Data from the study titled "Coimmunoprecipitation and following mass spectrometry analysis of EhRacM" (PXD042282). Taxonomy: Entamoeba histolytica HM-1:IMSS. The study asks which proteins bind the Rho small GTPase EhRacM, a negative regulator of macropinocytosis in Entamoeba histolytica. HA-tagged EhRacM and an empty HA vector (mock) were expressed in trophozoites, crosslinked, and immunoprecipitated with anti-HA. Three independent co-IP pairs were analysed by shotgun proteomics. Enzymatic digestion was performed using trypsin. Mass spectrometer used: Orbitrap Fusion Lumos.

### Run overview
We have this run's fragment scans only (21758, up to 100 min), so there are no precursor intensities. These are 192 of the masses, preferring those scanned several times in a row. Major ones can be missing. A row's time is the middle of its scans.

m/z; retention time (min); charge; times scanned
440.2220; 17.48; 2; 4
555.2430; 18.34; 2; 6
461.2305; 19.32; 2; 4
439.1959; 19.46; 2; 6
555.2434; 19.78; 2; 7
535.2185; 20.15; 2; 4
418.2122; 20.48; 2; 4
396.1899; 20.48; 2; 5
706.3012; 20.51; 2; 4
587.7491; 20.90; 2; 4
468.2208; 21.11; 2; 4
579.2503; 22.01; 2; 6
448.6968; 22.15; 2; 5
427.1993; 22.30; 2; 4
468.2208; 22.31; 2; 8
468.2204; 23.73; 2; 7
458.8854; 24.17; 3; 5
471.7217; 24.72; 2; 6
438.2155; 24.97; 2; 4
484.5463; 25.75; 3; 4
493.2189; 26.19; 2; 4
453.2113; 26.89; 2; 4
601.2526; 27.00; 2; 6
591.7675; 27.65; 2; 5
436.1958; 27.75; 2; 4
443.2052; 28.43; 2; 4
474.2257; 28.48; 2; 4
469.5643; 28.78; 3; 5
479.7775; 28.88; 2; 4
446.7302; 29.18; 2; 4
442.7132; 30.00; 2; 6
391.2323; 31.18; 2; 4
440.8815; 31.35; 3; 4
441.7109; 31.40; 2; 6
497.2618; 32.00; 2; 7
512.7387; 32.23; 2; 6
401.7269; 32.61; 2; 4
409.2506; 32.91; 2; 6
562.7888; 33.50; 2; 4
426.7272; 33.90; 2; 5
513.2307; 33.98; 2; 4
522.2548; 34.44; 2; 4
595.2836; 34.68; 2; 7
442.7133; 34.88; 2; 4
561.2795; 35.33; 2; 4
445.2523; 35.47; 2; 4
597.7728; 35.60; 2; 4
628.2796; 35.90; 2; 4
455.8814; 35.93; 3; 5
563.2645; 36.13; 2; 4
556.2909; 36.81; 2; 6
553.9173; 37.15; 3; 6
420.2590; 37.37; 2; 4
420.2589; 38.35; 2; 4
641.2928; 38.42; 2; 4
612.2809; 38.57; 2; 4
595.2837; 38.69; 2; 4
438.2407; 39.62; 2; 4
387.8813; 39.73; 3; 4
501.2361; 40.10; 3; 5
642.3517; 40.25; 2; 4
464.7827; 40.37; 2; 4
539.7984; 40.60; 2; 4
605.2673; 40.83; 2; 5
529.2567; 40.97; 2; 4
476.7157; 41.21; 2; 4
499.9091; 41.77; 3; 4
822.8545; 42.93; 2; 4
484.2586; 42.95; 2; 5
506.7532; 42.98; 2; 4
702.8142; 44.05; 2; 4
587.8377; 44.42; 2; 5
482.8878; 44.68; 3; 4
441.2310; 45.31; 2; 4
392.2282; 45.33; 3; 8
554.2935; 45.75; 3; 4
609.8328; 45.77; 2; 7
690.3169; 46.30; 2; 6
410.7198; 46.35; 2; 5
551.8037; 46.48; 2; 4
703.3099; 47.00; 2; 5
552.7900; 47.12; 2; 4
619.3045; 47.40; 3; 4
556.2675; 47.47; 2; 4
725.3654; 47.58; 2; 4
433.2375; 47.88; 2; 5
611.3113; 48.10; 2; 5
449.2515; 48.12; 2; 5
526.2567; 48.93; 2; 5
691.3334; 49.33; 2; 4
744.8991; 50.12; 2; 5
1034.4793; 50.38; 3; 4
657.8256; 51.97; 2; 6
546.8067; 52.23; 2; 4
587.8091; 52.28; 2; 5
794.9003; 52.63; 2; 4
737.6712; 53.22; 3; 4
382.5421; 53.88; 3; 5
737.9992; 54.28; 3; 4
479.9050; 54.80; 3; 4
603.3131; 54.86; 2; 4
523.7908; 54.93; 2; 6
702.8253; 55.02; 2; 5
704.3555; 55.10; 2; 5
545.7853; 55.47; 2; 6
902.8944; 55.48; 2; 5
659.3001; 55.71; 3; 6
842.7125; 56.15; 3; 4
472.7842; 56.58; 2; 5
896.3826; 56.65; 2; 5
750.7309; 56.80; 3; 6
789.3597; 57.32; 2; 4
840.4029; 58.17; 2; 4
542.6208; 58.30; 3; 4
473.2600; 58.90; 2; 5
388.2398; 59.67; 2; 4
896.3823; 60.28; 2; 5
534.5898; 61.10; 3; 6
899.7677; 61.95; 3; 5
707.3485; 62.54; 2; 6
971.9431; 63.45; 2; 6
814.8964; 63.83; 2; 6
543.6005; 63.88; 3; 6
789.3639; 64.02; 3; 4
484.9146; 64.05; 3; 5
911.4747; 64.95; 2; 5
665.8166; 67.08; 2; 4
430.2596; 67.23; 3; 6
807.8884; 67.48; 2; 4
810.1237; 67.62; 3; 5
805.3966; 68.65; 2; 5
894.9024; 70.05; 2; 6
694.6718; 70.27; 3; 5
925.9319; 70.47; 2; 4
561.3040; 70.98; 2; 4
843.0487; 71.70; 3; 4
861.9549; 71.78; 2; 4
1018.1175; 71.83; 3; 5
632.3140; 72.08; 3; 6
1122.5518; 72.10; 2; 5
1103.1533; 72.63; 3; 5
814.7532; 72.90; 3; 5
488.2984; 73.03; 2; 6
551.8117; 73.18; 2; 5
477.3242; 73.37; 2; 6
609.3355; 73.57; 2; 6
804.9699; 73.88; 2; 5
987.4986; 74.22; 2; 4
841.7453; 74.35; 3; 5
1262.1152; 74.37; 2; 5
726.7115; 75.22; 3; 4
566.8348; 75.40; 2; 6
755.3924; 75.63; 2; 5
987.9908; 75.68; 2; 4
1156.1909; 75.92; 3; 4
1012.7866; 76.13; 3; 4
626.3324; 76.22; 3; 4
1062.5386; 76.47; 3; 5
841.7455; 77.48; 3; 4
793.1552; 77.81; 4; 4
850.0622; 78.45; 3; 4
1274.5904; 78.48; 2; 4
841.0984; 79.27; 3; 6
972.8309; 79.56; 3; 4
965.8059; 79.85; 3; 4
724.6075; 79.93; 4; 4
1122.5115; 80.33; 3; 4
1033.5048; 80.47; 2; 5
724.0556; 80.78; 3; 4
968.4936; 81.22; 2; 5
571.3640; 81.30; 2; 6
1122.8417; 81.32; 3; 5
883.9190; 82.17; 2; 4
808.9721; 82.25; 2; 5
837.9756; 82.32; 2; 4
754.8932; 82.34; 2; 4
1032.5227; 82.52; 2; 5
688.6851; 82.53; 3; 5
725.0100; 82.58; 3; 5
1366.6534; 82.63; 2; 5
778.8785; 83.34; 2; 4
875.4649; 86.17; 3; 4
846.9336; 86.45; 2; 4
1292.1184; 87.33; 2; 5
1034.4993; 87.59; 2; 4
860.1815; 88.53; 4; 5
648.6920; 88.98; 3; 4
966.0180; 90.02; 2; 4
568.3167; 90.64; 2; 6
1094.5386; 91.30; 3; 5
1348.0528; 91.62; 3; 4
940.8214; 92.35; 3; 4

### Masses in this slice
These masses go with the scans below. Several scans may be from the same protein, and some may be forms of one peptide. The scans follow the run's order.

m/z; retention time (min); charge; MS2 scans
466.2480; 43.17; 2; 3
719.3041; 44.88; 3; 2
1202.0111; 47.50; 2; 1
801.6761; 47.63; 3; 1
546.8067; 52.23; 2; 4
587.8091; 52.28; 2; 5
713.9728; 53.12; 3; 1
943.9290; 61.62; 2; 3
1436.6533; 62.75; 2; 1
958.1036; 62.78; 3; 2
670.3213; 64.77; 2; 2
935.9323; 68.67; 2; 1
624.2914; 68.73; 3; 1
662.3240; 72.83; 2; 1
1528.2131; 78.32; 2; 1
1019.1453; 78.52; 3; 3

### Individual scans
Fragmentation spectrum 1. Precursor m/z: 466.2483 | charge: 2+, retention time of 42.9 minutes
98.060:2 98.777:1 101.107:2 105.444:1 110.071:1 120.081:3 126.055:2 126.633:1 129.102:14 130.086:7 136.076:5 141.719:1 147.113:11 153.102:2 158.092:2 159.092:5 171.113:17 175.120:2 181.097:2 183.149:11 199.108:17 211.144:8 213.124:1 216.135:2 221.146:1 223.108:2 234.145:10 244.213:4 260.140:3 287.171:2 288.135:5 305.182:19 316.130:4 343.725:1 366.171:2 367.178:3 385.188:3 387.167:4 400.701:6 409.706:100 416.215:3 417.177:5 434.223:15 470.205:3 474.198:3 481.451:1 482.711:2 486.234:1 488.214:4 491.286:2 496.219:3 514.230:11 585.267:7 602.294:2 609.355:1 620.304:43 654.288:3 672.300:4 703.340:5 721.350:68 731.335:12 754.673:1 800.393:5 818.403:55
Candidate sequences:
#1 IPTWEASK (confidence 99%)
Ion assignments: imm(K) 101.107; y1-H2O 129.102; y1-NH3 130.086; y1 147.113; imm(W) 159.092; int PT-CO 171.113; int PT-H2O 181.097; a2 183.149; int PT 199.108; b2 211.144; y2-H2O 216.135; y2 234.145; int TW-CO 260.140; y3-H2O 287.171; int TW 288.135; y3 305.182; int WE 316.130; int PTW-H2O 367.178; int PTW 385.188; int WEA 387.167; y7-H2O^2 400.701; y7^2 409.706; y4-H2O 416.215; int TWE 417.177; y4 434.223; int WEAS 474.198; int TWEA 488.214; int PTWE 514.230; int PTWEA 585.267; y5-H2O 602.294; y5 620.304; int PTWEAS 672.300; y6-H2O 703.340; y6 721.350; y7-H2O 800.393; y7 818.403

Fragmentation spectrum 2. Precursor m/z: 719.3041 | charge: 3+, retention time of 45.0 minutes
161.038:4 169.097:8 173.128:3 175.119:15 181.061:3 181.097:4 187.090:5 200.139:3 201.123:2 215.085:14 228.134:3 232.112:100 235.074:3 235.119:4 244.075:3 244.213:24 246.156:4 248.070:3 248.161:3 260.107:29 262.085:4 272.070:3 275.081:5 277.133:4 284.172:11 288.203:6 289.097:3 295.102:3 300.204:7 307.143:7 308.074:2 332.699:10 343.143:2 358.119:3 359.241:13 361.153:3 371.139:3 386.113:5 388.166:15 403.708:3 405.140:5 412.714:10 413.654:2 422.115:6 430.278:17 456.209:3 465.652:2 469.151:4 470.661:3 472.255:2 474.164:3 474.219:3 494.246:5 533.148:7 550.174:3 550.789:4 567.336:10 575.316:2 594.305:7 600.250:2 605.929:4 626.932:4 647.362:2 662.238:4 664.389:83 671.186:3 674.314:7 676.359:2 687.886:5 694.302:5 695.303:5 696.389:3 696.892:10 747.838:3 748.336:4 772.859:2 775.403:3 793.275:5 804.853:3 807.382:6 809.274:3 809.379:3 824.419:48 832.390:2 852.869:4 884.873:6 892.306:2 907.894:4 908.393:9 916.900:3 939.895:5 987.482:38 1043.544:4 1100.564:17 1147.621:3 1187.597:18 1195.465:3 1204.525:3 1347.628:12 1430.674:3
Candidate sequences:
#1 C[+57.0215]VQC[+57.0215]NM[+15.9949]C[+57.0215]SLYC[+57.0215]PHAAIR (confidence 99%)
Ion assignments: int SL-CO 173.128; y1 175.119; int VQ-CO 200.139; int SL 201.123; int VQ 228.134; a2 232.112; int PH 235.119; int C[+57.0215]S 248.070; b2 260.107; int NM[+15.9949] 262.085; int C[+57.0215]N 275.081; y5^2 284.172; y2 288.203; int QC[+57.0215] 289.097; int M[+15.9949]C[+57.0215] 308.074; y6^2 332.699; int C[+57.0215]SL-H2O 343.143; y3 359.241; int C[+57.0215]SL 361.153; b3-NH3 371.139; b3 388.166; y7^2 412.714; int C[+57.0215]NM[+15.9949] 422.115; y4 430.278; y8^2 494.246; int QC[+57.0215]NM[+15.9949] 550.174; y9^2 550.789; y5 567.336; y10^2 594.305; y6-NH3 647.362; b5 662.238; y6 664.389; y11^2 674.314; y12^2 747.838; y12^2+i 748.336; y13-CH4SO^2 772.859; y13^2 804.853; b6 809.274; y7 824.419; y14-CH4SO^2 852.869; y14^2 884.873; y15-H2O^2 939.895; y8 987.482; y9 1100.564; y10 1187.597; y11 1347.628; y12-CH4SO 1430.674

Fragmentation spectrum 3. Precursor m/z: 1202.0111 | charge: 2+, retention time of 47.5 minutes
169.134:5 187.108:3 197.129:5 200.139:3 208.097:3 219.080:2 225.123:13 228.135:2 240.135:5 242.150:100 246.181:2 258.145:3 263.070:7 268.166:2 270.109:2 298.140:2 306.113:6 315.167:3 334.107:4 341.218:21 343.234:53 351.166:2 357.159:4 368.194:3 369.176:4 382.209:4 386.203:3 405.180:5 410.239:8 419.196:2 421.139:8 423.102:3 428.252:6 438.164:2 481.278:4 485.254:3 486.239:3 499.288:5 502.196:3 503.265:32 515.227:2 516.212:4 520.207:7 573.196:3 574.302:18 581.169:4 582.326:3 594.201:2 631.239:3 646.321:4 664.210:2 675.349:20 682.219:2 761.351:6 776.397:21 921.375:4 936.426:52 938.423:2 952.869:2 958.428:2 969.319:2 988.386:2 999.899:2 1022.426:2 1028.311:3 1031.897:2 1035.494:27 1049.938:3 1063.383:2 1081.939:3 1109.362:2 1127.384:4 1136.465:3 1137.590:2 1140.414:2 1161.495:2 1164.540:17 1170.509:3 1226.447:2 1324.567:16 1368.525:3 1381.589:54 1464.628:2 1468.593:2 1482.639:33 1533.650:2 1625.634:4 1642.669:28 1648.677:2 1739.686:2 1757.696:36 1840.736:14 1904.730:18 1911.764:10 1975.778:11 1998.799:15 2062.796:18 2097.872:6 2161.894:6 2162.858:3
Candidate sequences:
#1 IQVSAM[+15.9949]DC[+57.0215]TGC[+57.0215]EVC[+57.0215]TTAC[+57.0215]PVK (confidence 99%)
Ion assignments: int PV-CO 169.134; int VS 187.108; int PV 197.129; int QV-CO 200.139; int AM[+15.9949] 219.080; b2-NH3 225.123; int QV 228.135; int VSA-H2O 240.135; b2 242.150; y2 246.181; int VSA 258.145; int M[+15.9949]D 263.070; int SAM[+15.9949] 306.113; int QVS 315.167; int AM[+15.9949]D 334.107; b3 341.218; y3 343.234; int C[+57.0215]PV 357.159; int QVSA 386.203; int VSAM[+15.9949] 405.180; b4-H2O 410.239; int SAM[+15.9949]D 421.139; int M[+15.9949]DC[+57.0215] 423.102; b4 428.252; b5-H2O 481.278; y4-H2O 485.254; y4-NH3 486.239; b5 499.288; y4 503.265; y5 574.302; b6-CH4SO 582.326; b6 646.321; y6 675.349; b7 761.351; y7 776.397; b8 921.375; y8 936.426; y16^2 952.869; b9-CH4SO 958.428; y17^2 988.386; y18-CH4SO^2 999.899; b9 1022.426; y18^2 1031.897; y9 1035.494; y20-H2O^2 1136.465; y10 1164.540; y11 1324.567; b12 1368.525; y12 1381.589; y13-H2O 1464.628; y13 1482.639; y14-NH3 1625.634; y14 1642.669; y15-H2O 1739.686; y15 1757.696; y16-CH4SO 1840.736; y16 1904.730; y17-CH4SO 1911.764; y17 1975.778; y18-CH4SO 1998.799; y18 2062.796; y19-CH4SO 2097.872

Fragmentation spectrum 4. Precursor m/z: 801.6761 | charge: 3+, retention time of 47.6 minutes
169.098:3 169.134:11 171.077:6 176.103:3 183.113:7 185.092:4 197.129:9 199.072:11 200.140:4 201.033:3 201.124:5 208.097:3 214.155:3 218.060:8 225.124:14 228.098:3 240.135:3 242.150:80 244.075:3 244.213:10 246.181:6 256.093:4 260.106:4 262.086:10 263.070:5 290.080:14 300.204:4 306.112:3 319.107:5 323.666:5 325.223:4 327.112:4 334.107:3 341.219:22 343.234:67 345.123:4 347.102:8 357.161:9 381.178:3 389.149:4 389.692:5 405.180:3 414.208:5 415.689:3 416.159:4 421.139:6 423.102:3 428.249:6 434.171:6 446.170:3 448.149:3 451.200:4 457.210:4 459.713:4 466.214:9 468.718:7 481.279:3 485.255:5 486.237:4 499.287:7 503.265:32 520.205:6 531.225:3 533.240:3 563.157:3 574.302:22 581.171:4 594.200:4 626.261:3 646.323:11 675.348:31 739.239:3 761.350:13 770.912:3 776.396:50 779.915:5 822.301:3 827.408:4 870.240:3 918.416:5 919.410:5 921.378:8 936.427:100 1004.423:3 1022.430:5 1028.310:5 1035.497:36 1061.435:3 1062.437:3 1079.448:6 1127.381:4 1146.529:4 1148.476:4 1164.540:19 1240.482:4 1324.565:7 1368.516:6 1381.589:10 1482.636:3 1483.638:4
The same neutral mass as scan 3, at another charge and at about the same time. Shared peaks include scan 3's y6, y7, y8, y9, y10, y11, y12 and y13.
Candidate sequences:
#1 IQVSAM[+15.9949]DC[+57.0215]TGC[+57.0215]EVC[+57.0215]TTAC[+57.0215]PVK (confidence 99%)
Ion assignments: int PV-CO 169.134; int PV 197.129; a2 214.155; int GC[+57.0215] 218.060; b2-NH3 225.124; b2 242.150; int C[+57.0215]T-H2O 244.075; y2 246.181; int VC[+57.0215] 260.106; int C[+57.0215]T 262.086; int M[+15.9949]D 263.070; int C[+57.0215]E 290.080; int SAM[+15.9949] 306.112; int C[+57.0215]TG 319.107; y3-H2O 325.223; int AM[+15.9949]D 334.107; b3 341.219; y3 343.234; int GC[+57.0215]E 347.102; int C[+57.0215]PV 357.161; int C[+57.0215]EV 389.149; int VSAM[+15.9949] 405.180; int SAM[+15.9949]D 421.139; int M[+15.9949]DC[+57.0215] 423.102; b4 428.249; int C[+57.0215]TTA 434.171; int GC[+57.0215]EV 446.170; int TGC[+57.0215]E 448.149; y8-H2O^2 459.713; y8^2 468.718; b5-H2O 481.279; y4-H2O 485.255; y4-NH3 486.237; b5 499.287; y4 503.265; y5 574.302; b6 646.323; y6 675.348; b7 761.350; y7 776.396; y8-H2O 918.416; b8 921.378; y8 936.427; b9-H2O 1004.423; b9 1022.430; y9 1035.497; b10-H2O 1061.435; b10-H2O+i 1062.437; b10 1079.448; y10-H2O 1146.529; y10 1164.540; y11 1324.565; b12 1368.516; y12 1381.589; y13 1482.636; y13+i 1483.638

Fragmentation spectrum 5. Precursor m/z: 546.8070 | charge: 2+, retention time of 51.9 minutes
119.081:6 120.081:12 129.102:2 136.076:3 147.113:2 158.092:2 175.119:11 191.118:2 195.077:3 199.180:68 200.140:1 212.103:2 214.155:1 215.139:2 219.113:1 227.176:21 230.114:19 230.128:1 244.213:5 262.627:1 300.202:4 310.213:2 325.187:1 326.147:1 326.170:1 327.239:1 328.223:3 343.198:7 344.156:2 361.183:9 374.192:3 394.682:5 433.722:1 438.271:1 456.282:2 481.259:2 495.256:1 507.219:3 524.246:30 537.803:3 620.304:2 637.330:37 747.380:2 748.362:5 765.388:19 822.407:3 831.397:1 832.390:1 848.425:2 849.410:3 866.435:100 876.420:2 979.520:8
Candidate sequences:
#1 LITQLYGER (confidence 99%)
Ion assignments: imm(Y) 136.076; y1-NH3 158.092; y1 175.119; a2 199.180; int TQ-H2O 212.103; int IT 215.139; b2 227.176; int TQ 230.114; y4^2 262.627; b3-H2O 310.213; int ITQ-H2O 325.187; b3 328.223; int ITQ 343.198; y3-NH3 344.156; y3 361.183; y6-H2O^2 374.192; y7^2 433.722; b4-H2O 438.271; b4 456.282; y8-H2O^2 481.259; y4-NH3 507.219; y4 524.246; precursor-H2O^2 537.803; y5-NH3 620.304; y5 637.330; y6-H2O 747.380; y6-NH3 748.362; y6 765.388; y7-H2O 848.425; y7-NH3 849.410; y7 866.435; y8 979.520

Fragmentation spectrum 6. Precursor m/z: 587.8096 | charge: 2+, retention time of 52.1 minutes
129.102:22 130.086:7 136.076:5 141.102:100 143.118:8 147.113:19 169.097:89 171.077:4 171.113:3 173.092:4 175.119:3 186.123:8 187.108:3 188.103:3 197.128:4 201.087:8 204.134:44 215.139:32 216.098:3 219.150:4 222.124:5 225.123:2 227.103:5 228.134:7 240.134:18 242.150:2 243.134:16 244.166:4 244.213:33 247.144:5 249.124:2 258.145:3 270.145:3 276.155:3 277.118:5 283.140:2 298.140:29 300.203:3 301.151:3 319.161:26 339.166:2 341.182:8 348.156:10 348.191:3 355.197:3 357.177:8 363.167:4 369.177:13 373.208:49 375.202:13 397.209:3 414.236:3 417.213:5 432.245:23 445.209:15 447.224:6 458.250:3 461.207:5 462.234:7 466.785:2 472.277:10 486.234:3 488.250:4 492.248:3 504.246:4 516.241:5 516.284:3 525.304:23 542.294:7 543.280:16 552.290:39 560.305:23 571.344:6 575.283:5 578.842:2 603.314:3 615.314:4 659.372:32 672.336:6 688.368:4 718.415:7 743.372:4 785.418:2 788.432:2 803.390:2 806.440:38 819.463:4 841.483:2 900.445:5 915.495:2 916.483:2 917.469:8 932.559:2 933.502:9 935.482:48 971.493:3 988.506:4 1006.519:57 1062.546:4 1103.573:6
Candidate sequences:
#1 APAEFVQIDGK (confidence 99%)
Ion assignments: y1-H2O 129.102; y1-NH3 130.086; a2 141.102; y1 147.113; b2 169.097; int AE-CO 173.092; y2-H2O 186.123; y2-NH3 187.108; int AE 201.087; y2 204.134; int FV-CO 219.150; b3-H2O 222.124; int VQ 228.134; b3 240.134; int QI 242.150; int FV 247.144; int EF-CO 249.124; int EF 277.118; int PAE 298.140; y3-H2O 301.151; y3 319.161; a4 341.182; int AEF 348.156; int QID 357.177; b4 369.177; int FVQ 375.202; y4-H2O 414.236; y4 432.245; int PAEF 445.209; int AEFV 447.224; a5 488.250; int EFVQ 504.246; b5 516.241; y5-H2O 542.294; y5-NH3 543.280; y10^2 552.290; y5 560.305; b6 615.314; y6 659.372; int PAEFVQ 672.336; b7 743.372; y7-H2O 788.432; y7 806.440; y8-H2O 917.469; y8 935.482; y9-H2O 988.506; y9 1006.519; y10 1103.573

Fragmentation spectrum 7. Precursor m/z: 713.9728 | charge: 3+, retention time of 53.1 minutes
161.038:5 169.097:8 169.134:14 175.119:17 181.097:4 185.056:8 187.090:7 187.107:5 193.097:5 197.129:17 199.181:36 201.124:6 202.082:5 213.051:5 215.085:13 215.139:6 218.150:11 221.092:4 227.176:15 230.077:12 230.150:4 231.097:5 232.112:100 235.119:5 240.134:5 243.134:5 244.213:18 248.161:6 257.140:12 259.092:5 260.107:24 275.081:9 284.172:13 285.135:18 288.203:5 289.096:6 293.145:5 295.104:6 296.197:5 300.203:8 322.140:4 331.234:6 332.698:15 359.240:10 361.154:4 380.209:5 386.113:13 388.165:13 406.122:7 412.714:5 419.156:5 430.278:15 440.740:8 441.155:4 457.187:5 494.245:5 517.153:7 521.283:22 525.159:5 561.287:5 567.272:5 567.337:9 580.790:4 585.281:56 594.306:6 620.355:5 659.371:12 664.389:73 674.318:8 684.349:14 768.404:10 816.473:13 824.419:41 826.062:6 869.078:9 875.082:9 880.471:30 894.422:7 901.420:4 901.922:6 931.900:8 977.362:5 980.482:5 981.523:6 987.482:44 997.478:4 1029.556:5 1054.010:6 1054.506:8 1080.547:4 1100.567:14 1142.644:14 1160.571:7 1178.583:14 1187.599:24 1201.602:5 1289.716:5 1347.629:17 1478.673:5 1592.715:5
Compared with scan 2, the neutral mass is about 15.99 Da lighter. Recurring here: scan 2's y7^2, y8, y8^2, y9, y10, y10^2, y11 and y11^2.
Candidate sequences:
#1 C[+57.0215]VQC[+57.0215]NMC[+57.0215]SLYC[+57.0215]PHAAIR (confidence 99%)
Ion assignments: y1 175.119; int SL 201.124; a2 232.112; int PH 235.119; b2 260.107; int C[+57.0215]N 275.081; y5^2 284.172; y2 288.203; int QC[+57.0215] 289.096; y6^2 332.698; y3 359.240; int C[+57.0215]SL 361.154; b3 388.165; int C[+57.0215]NM 406.122; y7^2 412.714; y4 430.278; y8^2 494.245; y5 567.337; y10^2 594.306; y6 664.389; y11^2 674.318; y7 824.419; y15-H2O^2 931.900; y8 987.482; y9 1100.567; y10 1187.599; y11 1347.629; y12 1478.673; y13 1592.715
Apparently also in the isolation window: DNGDGTYDVGYTPVVPGM[+15.9949]HK [z=3] - b2 230.077; y5 585.281; y6 684.349; y8 880.471; y9 981.523; y11 1201.602

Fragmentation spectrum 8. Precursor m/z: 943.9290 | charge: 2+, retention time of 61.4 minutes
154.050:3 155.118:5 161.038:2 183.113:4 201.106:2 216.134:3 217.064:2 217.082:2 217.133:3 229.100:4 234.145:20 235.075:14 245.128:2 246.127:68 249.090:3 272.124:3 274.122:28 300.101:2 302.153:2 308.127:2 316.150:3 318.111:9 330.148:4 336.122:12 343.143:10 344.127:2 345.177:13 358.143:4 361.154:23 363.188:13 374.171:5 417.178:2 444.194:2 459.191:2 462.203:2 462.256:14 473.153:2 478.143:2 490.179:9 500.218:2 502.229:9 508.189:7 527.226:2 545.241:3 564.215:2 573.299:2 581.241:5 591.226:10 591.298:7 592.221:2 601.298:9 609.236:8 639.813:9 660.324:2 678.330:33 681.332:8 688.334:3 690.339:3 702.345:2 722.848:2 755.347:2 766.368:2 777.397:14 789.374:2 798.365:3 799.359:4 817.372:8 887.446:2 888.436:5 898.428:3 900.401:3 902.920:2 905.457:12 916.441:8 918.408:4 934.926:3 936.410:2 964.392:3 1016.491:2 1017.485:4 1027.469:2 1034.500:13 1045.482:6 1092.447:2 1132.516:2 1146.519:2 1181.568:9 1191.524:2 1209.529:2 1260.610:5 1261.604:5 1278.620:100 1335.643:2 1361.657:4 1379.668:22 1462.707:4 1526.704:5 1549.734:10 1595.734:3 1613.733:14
Candidate sequences:
#1 C[+57.0215]LSM[+15.9949]TPFEQVSEVESK (confidence 99%)
Ion assignments: y2-H2O 216.134; int SM[+15.9949]-H2O 217.064; int SE 217.082; int PF-CO 217.133; y2 234.145; int SM[+15.9949] 235.075; int PF 245.128; a2 246.127; int M[+15.9949]T 249.090; b2 274.122; int VSE 316.150; int SM[+15.9949]T-H2O 318.111; int SM[+15.9949]T 336.122; b3-H2O 343.143; y3-H2O 345.177; b3 361.154; y3 363.188; int PFE 374.171; b4-CH4SO 444.194; y4 462.256; b4-H2O 490.179; int PFEQ 502.229; b4 508.189; b5-CH4SO 545.241; a5 581.241; b5-H2O 591.226; y5 591.298; int PFEQV 601.298; b5 609.236; y11^2 639.813; y6-H2O 660.324; y6 678.330; y12-H2O^2 681.332; int PFEQVS 688.334; y12^2 690.339; y13-NH3^2 755.347; y7 777.397; y14-H2O^2 798.365; y8-H2O 887.446; y8-NH3 888.436; y8 905.457; b8-CH4SO 918.408; precursor-H2O^2 934.926; b8-H2O 964.392; y9-H2O 1016.491; y9 1034.500; b9-H2O 1092.447; y10 1181.568; b10-H2O 1191.524; b10 1209.529; y11-H2O 1260.610; y11-NH3 1261.604; y11 1278.620; y12-H2O 1361.657; y12 1379.668; y13-CH4SO 1462.707; y13 1526.704; y14-CH4SO 1549.734; y14-H2O 1595.734; y14 1613.733

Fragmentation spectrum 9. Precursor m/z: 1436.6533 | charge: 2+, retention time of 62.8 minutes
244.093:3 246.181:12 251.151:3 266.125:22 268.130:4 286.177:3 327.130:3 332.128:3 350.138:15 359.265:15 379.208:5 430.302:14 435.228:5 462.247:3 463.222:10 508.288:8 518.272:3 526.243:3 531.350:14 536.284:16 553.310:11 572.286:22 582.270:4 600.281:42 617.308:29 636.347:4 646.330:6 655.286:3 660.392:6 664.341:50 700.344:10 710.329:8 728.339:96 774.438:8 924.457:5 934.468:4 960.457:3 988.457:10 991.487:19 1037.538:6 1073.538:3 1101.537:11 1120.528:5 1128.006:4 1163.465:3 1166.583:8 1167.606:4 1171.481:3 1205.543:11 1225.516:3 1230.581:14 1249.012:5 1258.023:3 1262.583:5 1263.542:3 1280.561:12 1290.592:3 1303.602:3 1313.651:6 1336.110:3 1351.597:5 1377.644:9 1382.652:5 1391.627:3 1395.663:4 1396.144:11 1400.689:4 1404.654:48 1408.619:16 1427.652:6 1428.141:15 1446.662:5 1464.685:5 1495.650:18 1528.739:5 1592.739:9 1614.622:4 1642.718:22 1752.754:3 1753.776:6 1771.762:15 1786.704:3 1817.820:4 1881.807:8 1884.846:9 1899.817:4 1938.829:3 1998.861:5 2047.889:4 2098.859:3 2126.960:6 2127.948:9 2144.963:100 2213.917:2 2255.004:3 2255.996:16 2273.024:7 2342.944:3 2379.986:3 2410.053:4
Candidate sequences:
#1 TTM[+15.9949]IHQPYLEFSGAC[+57.0215]EGC[+57.0215]NETALVK (confidence 99%)
Ion assignments: int NE 244.093; y2 246.181; int IH 251.151; int HQ 266.125; int TAL 286.177; b3-H2O 332.128; b3 350.138; y3 359.265; int IHQ 379.208; y4 430.302; a4 435.228; b4 463.222; int M[+15.9949]IHQ 526.243; y5 531.350; b5-CH4SO 536.284; a5 572.286; b5-H2O 582.270; b5 600.281; y6 660.392; b6-CH4SO 664.341; a6 700.344; b6-H2O 710.329; b6 728.339; y7 774.438; b8-CH4SO 924.457; y8 934.468; a8 960.457; b8 988.457; y9 991.487; b9-CH4SO 1037.538; a9 1073.538; b9 1101.537; y10 1120.528; y20-H2O^2 1128.006; b10-CH4SO 1166.583; b20^2 1171.481; y21^2 1205.543; b10 1230.581; b22-NH3^2 1249.012; y11-NH3 1263.542; y11 1280.561; b11-CH4SO 1313.651; y12 1351.597; b11 1377.644; b12-CH4SO 1400.689; precursor-CH4SO^2 1404.654; y13 1408.619; precursor-H2O^2 1427.652; precursor-NH3^2 1428.141; b12-H2O 1446.662; b12 1464.685; y14 1495.650; b14-CH4SO 1528.739; b14 1592.739; y15 1642.718; y16 1771.762; b16-CH4SO 1817.820; b16 1881.807; y17 1884.846; b17 1938.829; b18 2098.859; y19-H2O 2126.960; y19-NH3 2127.948; y19 2144.963; y20-H2O 2255.004; y20-NH3 2255.996; y20 2273.024

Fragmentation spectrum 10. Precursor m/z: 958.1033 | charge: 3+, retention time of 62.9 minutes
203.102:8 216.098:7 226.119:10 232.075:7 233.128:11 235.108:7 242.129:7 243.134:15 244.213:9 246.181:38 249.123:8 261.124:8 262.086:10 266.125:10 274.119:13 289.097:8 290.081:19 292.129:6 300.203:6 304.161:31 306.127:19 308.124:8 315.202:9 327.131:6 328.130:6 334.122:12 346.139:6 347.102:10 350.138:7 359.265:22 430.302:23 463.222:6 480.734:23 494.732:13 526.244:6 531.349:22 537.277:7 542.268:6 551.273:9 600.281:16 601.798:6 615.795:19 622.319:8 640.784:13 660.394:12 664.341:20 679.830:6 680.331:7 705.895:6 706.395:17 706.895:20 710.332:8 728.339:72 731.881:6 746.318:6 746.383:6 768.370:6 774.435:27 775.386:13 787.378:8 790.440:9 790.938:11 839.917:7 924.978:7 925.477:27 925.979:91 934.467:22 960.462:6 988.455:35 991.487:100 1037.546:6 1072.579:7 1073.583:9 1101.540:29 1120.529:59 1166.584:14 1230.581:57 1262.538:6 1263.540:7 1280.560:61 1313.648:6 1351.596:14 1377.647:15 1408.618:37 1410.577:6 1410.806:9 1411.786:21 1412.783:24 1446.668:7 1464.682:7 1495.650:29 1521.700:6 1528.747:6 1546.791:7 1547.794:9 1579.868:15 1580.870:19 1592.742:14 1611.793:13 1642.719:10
Same neutral mass as scan 9, in a different charge state and at about the same time. The peaks in common include that scan's y8, y9, y10, y11, y12, y13, y14 and y15.
Candidate sequences:
#1 TTM[+15.9949]IHQPYLEFSGAC[+57.0215]EGC[+57.0215]NETALVK (confidence 99%)
Ion assignments: b2 203.102; int SGA 216.098; int QP 226.119; int AC[+57.0215] 232.075; int FS 235.108; int LE 243.134; y2 246.181; int M[+15.9949]I 261.124; int C[+57.0215]E-CO 262.086; int HQ 266.125; int FSG-H2O 274.119; int GAC[+57.0215] 289.097; int C[+57.0215]E 290.081; int FSG 292.129; int C[+57.0215]EG 347.102; b3 350.138; y3 359.265; y4 430.302; b4 463.222; b8^2 494.732; int M[+15.9949]IHQ 526.244; y5 531.349; b9-H2O^2 542.268; b9^2 551.273; b5 600.281; b10^2 615.795; y11^2 640.784; y6 660.394; b6-CH4SO 664.341; b6-H2O 710.332; b6 728.339; y7 774.435; y8 934.467; a8 960.462; b8 988.455; y9 991.487; b9-CH4SO 1037.546; b9 1101.540; y10 1120.529; b10-CH4SO 1166.584; b10 1230.581; y11-NH3 1263.540; y11 1280.560; b11-CH4SO 1313.648; y12 1351.596; b11 1377.647; y13 1408.618; b12-H2O 1446.668; b12 1464.682; y14 1495.650; b13 1521.700; b14-CH4SO 1528.747; b14 1592.742; y15 1642.719

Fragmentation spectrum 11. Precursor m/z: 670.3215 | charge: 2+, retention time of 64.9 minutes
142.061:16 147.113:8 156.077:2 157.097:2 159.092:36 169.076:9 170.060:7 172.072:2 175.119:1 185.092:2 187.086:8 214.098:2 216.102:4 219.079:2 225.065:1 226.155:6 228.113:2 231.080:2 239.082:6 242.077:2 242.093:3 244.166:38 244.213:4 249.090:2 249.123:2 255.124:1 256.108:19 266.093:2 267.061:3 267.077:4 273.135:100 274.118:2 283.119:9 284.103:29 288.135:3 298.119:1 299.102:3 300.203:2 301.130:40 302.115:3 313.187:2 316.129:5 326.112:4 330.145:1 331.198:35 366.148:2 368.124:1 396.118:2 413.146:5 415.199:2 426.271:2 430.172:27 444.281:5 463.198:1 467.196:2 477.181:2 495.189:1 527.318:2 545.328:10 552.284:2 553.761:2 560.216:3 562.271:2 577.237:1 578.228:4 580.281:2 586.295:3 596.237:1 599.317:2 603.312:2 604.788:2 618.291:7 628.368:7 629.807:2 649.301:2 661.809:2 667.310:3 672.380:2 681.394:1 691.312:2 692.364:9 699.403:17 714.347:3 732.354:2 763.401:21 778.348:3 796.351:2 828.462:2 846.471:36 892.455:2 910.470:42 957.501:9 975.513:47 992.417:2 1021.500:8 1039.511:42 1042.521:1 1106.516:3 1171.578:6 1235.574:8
Candidate sequences:
#1 NWEFAM[+15.9949]TLSPK (confidence 99%)
Ion assignments: y1 147.113; int SP-CO 157.097; imm(W) 159.092; int SP 185.092; int AM[+15.9949] 219.079; y2-H2O 226.155; int M[+15.9949]T-H2O 231.080; y2 244.166; int M[+15.9949]T 249.090; a2 273.135; b2-H2O 283.119; b2-NH3 284.103; int WE-CO 288.135; int WE-H2O 298.119; b2 301.130; y3-H2O 313.187; int WE 316.129; y3 331.198; int FAM[+15.9949] 366.148; b3-NH3 413.146; y4-H2O 426.271; b3 430.172; y4 444.281; int WEF 463.198; int FAM[+15.9949]T 467.196; int EFAM[+15.9949] 495.189; y5-H2O 527.318; y5 545.328; b4-NH3 560.216; b4 577.237; y10-NH3^2 604.788; y6-CH4SO 628.368; precursor-NH3^2 661.809; y6 692.364; y7-CH4SO 699.403; y7 763.401; y8-CH4SO 846.471; y8-H2O 892.455; y8 910.470; y9-CH4SO 975.513; b8-NH3 992.417; y9-H2O 1021.500; y9 1039.511

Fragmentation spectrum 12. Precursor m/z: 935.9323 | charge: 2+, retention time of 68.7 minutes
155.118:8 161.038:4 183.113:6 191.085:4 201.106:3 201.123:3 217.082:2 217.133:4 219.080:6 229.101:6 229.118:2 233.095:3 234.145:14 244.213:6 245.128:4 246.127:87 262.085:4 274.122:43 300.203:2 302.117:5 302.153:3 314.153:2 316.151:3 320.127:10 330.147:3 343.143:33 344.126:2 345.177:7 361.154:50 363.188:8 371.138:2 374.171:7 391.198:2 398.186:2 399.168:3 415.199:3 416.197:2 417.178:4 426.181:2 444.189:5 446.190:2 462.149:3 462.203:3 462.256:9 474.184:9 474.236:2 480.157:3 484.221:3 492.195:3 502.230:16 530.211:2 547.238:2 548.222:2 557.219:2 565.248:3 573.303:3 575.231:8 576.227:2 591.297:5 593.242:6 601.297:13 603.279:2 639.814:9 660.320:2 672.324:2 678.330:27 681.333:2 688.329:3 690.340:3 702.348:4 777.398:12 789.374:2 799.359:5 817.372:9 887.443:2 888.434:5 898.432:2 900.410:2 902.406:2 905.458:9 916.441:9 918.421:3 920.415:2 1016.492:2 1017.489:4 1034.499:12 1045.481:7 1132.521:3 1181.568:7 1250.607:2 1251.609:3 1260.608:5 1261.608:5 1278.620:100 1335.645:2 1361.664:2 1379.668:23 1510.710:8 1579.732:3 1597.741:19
Compared with scan 8, the neutral mass is about 15.99 Da lighter. The peaks in common include that scan's y7, y8, y9, y10, y11, y11^2, y12 and y12^2. Moved by the same mass: that scan's b4 to 492.195, b5 to 593.242, y13 to 1510.710, y14 to 1597.741.
Candidate sequences:
#1 C[+57.0215]LSMTPFEQVSEVESK (confidence 99%)
Ion assignments: int LS-H2O 183.113; int SM-CO 191.085; int LS 201.123; int SE 217.082; int PF-CO 217.133; int SM 219.080; int EV 229.118; int MT 233.095; y2 234.145; int PF 245.128; a2 246.127; b2 274.122; int SMT-H2O 302.117; int VSE 316.151; int SMT 320.127; int MTP 330.147; b3-H2O 343.143; y3-H2O 345.177; b3 361.154; y3 363.188; int PFE 374.171; int SMTP 417.178; y4 462.256; b4-H2O 474.184; b4 492.195; int PFEQ 502.230; a5 565.248; b5-H2O 575.231; y5 591.297; b5 593.242; int PFEQV 601.297; y11^2 639.814; y6-H2O 660.320; y6 678.330; y12-H2O^2 681.333; int PFEQVS 688.329; y12^2 690.340; y7 777.398; y8-H2O 887.443; y8-NH3 888.434; y8 905.458; y9-H2O 1016.492; y9 1034.499; y10 1181.568; y11-H2O 1260.608; y11-H2O+i 1261.608; y11 1278.620; y12-H2O 1361.664; y12 1379.668; y13 1510.710; y14-H2O 1579.732; y14 1597.741

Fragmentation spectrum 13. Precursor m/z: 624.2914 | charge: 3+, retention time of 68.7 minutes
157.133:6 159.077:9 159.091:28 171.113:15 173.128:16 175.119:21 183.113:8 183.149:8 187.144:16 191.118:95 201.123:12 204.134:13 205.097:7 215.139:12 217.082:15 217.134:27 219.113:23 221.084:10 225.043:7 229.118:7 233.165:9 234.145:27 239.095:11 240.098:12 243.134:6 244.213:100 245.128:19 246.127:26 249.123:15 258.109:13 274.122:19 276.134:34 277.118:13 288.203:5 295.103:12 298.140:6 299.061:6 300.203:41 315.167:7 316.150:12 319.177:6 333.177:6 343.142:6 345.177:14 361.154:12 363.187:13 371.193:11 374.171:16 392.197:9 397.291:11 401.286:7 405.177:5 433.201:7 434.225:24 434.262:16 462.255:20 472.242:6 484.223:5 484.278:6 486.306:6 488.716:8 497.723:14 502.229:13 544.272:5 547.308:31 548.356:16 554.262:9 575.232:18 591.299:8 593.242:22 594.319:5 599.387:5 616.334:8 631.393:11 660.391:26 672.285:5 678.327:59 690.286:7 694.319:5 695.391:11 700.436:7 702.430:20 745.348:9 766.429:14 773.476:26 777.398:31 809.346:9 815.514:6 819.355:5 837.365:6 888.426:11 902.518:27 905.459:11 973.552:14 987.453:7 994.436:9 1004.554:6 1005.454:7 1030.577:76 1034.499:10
The same neutral mass as scan 12, in a different charge state and at about the same time. Shared peaks include scan 12's y2, y3, y4, y5, y6, y7, y8 and y9.
Candidate sequences:
#1 C[+57.0215]LSMTPFEQVSEVESK (confidence 99%)
Ion assignments: y2 234.145; a2 246.127; b2 274.122; int VSE-H2O 298.140; int QVS 315.167; int VSE 316.150; b3-H2O 343.142; y3-H2O 345.177; b3 361.154; y3 363.187; int PFE 374.171; int FEQ 405.177; y4 462.255; int PFEQ 502.229; b5-H2O 575.232; y5 591.299; b5 593.242; b6-H2O 672.285; y6 678.327; y7 777.398; b7-H2O 819.355; b7 837.365; y8-NH3 888.426; y8 905.459; y9 1034.499
Apparently also in the isolation window: AFGAELILTEGK [z=2] - y2 204.134; b2 219.113; b3 276.134; y3 333.177; y4 434.225; y5 547.308; y6 660.391; y7 773.476; y8 902.518; y9 973.552; y10 1030.577

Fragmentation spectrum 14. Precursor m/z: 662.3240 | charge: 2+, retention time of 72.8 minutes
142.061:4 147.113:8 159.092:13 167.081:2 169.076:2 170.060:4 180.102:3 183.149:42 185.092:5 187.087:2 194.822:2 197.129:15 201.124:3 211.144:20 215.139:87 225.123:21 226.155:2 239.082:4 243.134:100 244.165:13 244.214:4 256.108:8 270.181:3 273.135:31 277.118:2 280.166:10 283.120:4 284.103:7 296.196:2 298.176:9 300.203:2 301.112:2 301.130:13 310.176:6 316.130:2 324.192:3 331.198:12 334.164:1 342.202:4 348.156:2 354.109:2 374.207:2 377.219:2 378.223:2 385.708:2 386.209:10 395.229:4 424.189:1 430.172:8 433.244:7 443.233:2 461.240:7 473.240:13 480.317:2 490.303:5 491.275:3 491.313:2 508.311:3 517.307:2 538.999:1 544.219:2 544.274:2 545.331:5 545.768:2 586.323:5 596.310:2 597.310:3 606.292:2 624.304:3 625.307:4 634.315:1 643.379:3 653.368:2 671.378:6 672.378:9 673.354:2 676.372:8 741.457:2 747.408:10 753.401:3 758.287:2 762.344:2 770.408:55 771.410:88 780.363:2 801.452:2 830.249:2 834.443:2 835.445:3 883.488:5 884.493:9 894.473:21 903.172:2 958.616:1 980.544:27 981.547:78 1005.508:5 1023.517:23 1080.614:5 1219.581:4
Relative to scan 11, the neutral mass is about 16.00 Da lighter. Shared peaks include scan 11's b2, b3, y1, y2, y3 and y5. Shifted by that mass: scan 11's y6 to 676.372, y7 to 747.408, y8 to 894.473, y9 to 1023.517.
Candidate sequences:
#1 NWEFAMTLSPK (confidence 99%)
Ion assignments: y1 147.113; imm(W) 159.092; y2-H2O 226.155; y2 244.165; a2 273.135; b2-H2O 283.120; b2-NH3 284.103; b2 301.130; y3 331.198; y7^2 374.207; b3 430.172; y5 545.331; y6 676.372; y7 747.408; y8 894.473; y9-H2O 1005.508; y9 1023.517
Apparently also in the isolation window: ELVPLPSIYYK [z=2] - b2 243.134; y2 310.176; b3 342.202; y3 473.240; y4 586.323; y5 673.354; y6 770.408; y7 883.488; y8 980.544

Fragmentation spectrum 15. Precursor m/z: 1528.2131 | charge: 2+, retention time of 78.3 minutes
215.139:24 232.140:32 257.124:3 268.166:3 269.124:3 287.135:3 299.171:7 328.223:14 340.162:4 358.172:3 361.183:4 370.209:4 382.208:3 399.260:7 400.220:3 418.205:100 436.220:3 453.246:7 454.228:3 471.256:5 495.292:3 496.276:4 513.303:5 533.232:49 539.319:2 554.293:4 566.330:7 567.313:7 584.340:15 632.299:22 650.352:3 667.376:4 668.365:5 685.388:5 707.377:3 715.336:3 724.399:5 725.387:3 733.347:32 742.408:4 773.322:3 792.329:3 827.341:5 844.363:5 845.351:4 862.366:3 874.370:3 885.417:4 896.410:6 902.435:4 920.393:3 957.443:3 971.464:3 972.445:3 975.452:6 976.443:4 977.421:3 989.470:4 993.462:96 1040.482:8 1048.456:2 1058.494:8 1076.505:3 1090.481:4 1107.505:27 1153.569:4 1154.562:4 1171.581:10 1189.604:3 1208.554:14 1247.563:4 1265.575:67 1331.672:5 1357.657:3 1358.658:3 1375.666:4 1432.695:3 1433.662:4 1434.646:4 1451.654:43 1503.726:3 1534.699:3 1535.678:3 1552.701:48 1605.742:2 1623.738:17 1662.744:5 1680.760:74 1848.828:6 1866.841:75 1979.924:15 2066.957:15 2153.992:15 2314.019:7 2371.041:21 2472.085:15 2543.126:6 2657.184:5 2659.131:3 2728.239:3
Candidate sequences:
#1 TIIANATGC[+57.0215]SSIWGATWGTNPYTVDGEGR (confidence 99%)
Ion assignments: b2 215.139; y2 232.140; int ANA 257.124; int NAT-H2O 269.124; int NAT 287.135; int IAN 299.171; b3 328.223; int ANAT 358.172; y3 361.183; int IANA 370.209; b4 399.260; y4 418.205; b5-H2O 495.292; b5-NH3 496.276; b5 513.303; y5 533.232; b6-H2O 566.330; b6-NH3 567.313; b6 584.340; y6 632.299; b7-H2O 667.376; b7-NH3 668.365; b7 685.388; y7-H2O 715.336; b8-H2O 724.399; b8-NH3 725.387; y7 733.347; b8 742.408; b9-NH3 885.417; y8 896.410; b9 902.435; b10-H2O 971.464; b10-NH3 972.445; y9-H2O 975.452; y9-NH3 976.443; b10 989.470; y9 993.462; b11-H2O 1058.494; b11 1076.505; y10-NH3 1090.481; y10 1107.505; b12-H2O 1171.581; y11 1208.554; y12-H2O 1247.563; y12 1265.575; b13-H2O 1357.657; b13-H2O+i 1358.658; b13 1375.666; b14 1432.695; y13 1451.654; b15 1503.726; y14-H2O 1534.699; y14-NH3 1535.678; y14 1552.701; y15-H2O 1605.742; y15 1623.738; y16-H2O 1662.744; y16 1680.760; y17-H2O 1848.828; y17 1866.841; y18 1979.924; y19 2066.957; y20 2153.992; y21 2314.019; y22 2371.041; y23 2472.085; y24 2543.126; y25 2657.184

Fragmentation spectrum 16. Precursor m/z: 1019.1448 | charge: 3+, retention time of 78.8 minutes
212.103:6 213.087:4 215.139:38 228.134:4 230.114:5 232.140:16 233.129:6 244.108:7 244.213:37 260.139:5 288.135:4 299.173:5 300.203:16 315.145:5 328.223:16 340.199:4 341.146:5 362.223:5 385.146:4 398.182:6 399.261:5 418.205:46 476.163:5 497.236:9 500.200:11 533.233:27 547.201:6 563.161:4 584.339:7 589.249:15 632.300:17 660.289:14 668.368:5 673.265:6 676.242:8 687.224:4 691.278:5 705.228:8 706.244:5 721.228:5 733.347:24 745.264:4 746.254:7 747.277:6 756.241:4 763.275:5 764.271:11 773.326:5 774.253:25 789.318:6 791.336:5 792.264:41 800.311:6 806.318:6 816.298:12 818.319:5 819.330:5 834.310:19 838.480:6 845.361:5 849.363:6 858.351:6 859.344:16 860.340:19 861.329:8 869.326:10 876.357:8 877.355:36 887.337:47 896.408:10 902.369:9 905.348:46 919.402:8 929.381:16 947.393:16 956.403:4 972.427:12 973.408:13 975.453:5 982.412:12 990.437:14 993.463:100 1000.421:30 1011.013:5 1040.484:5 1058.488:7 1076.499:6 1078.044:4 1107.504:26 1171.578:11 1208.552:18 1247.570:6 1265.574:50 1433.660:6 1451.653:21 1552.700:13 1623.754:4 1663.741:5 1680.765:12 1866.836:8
The same neutral mass as scan 15, in a different charge state and at about the same time. Recurring here: that scan's y9, y10, y11, y12, y13, y14, y16 and y17.
Candidate sequences:
#1 TIIANATGC[+57.0215]SSIWGATWGTNPYTVDGEGR (confidence 99%)
Ion assignments: int NP 212.103; b2 215.139; int ATG 230.114; y2 232.140; int WG 244.108; int TW-CO 260.139; int TW 288.135; int IAN 299.173; int WGA 315.145; b3 328.223; b4 399.261; y4 418.205; y9^2 497.236; y5 533.233; b6 584.339; y6 632.300; y7 733.347; y8 896.408; y9-H2O 975.453; y9 993.463; b11-H2O 1058.488; b11 1076.499; y10 1107.504; b12-H2O 1171.578; y11 1208.552; y12-H2O 1247.570; y12 1265.574; y13 1451.653; y14 1552.700; y16-NH3 1663.741; y16 1680.765; y17 1866.836

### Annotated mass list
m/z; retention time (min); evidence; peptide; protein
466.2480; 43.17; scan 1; IPTWEASK; pyruvate dehydrogenase (NADP(+)) (C4LTX6)
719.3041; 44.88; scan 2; C[+57.0215]VQC[+57.0215]NM[+15.9949]C[+57.0215]SLYC[+57.0215]PHAAIR; pyruvate dehydrogenase (NADP(+)) (C4LTX6)
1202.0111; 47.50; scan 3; IQVSAM[+15.9949]DC[+57.0215]TGC[+57.0215]EVC[+57.0215]TTAC[+57.0215]PVK; pyruvate dehydrogenase (NADP(+)) (C4LTX6)
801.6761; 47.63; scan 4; IQVSAM[+15.9949]DC[+57.0215]TGC[+57.0215]EVC[+57.0215]TTAC[+57.0215]PVK; pyruvate dehydrogenase (NADP(+)) (C4LTX6)
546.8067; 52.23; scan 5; LITQLYGER; pyruvate dehydrogenase (NADP(+)) (C4LTX6)
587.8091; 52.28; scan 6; APAEFVQIDGK; pyruvate dehydrogenase (NADP(+)) (C4LTX6)
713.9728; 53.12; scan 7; C[+57.0215]VQC[+57.0215]NMC[+57.0215]SLYC[+57.0215]PHAAIR; pyruvate dehydrogenase (NADP(+)) (C4LTX6)
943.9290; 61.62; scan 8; C[+57.0215]LSM[+15.9949]TPFEQVSEVESK; pyruvate dehydrogenase (NADP(+)) (C4LTX6)
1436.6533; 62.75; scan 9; TTM[+15.9949]IHQPYLEFSGAC[+57.0215]EGC[+57.0215]NETALVK; pyruvate dehydrogenase (NADP(+)) (C4LTX6)
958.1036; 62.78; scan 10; TTM[+15.9949]IHQPYLEFSGAC[+57.0215]EGC[+57.0215]NETALVK; pyruvate dehydrogenase (NADP(+)) (C4LTX6)
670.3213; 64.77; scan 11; NWEFAM[+15.9949]TLSPK; pyruvate dehydrogenase (NADP(+)) (C4LTX6)
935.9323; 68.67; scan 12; C[+57.0215]LSMTPFEQVSEVESK; pyruvate dehydrogenase (NADP(+)) (C4LTX6)
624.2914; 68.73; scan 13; C[+57.0215]LSMTPFEQVSEVESK; pyruvate dehydrogenase (NADP(+)) (C4LTX6)
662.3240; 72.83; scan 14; NWEFAMTLSPK; pyruvate dehydrogenase (NADP(+)) (C4LTX6)
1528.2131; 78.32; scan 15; TIIANATGC[+57.0215]SSIWGATWGTNPYTVDGEGR; pyruvate dehydrogenase (NADP(+)) (C4LTX6)
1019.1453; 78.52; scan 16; TIIANATGC[+57.0215]SSIWGATWGTNPYTVDGEGR; pyruvate dehydrogenase (NADP(+)) (C4LTX6)

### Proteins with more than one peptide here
- Scans 1, 2, 3, 4, 5, 6, 7, 8, 9, 10, 11, 12, 13, 14, 15 and 16: 9 peptides of pyruvate dehydrogenase (NADP(+)) (EHI_051060, C4LTX6). These scans cover residues 675-699, 711-721, 731-778 and 789-851 of its 1162 residues.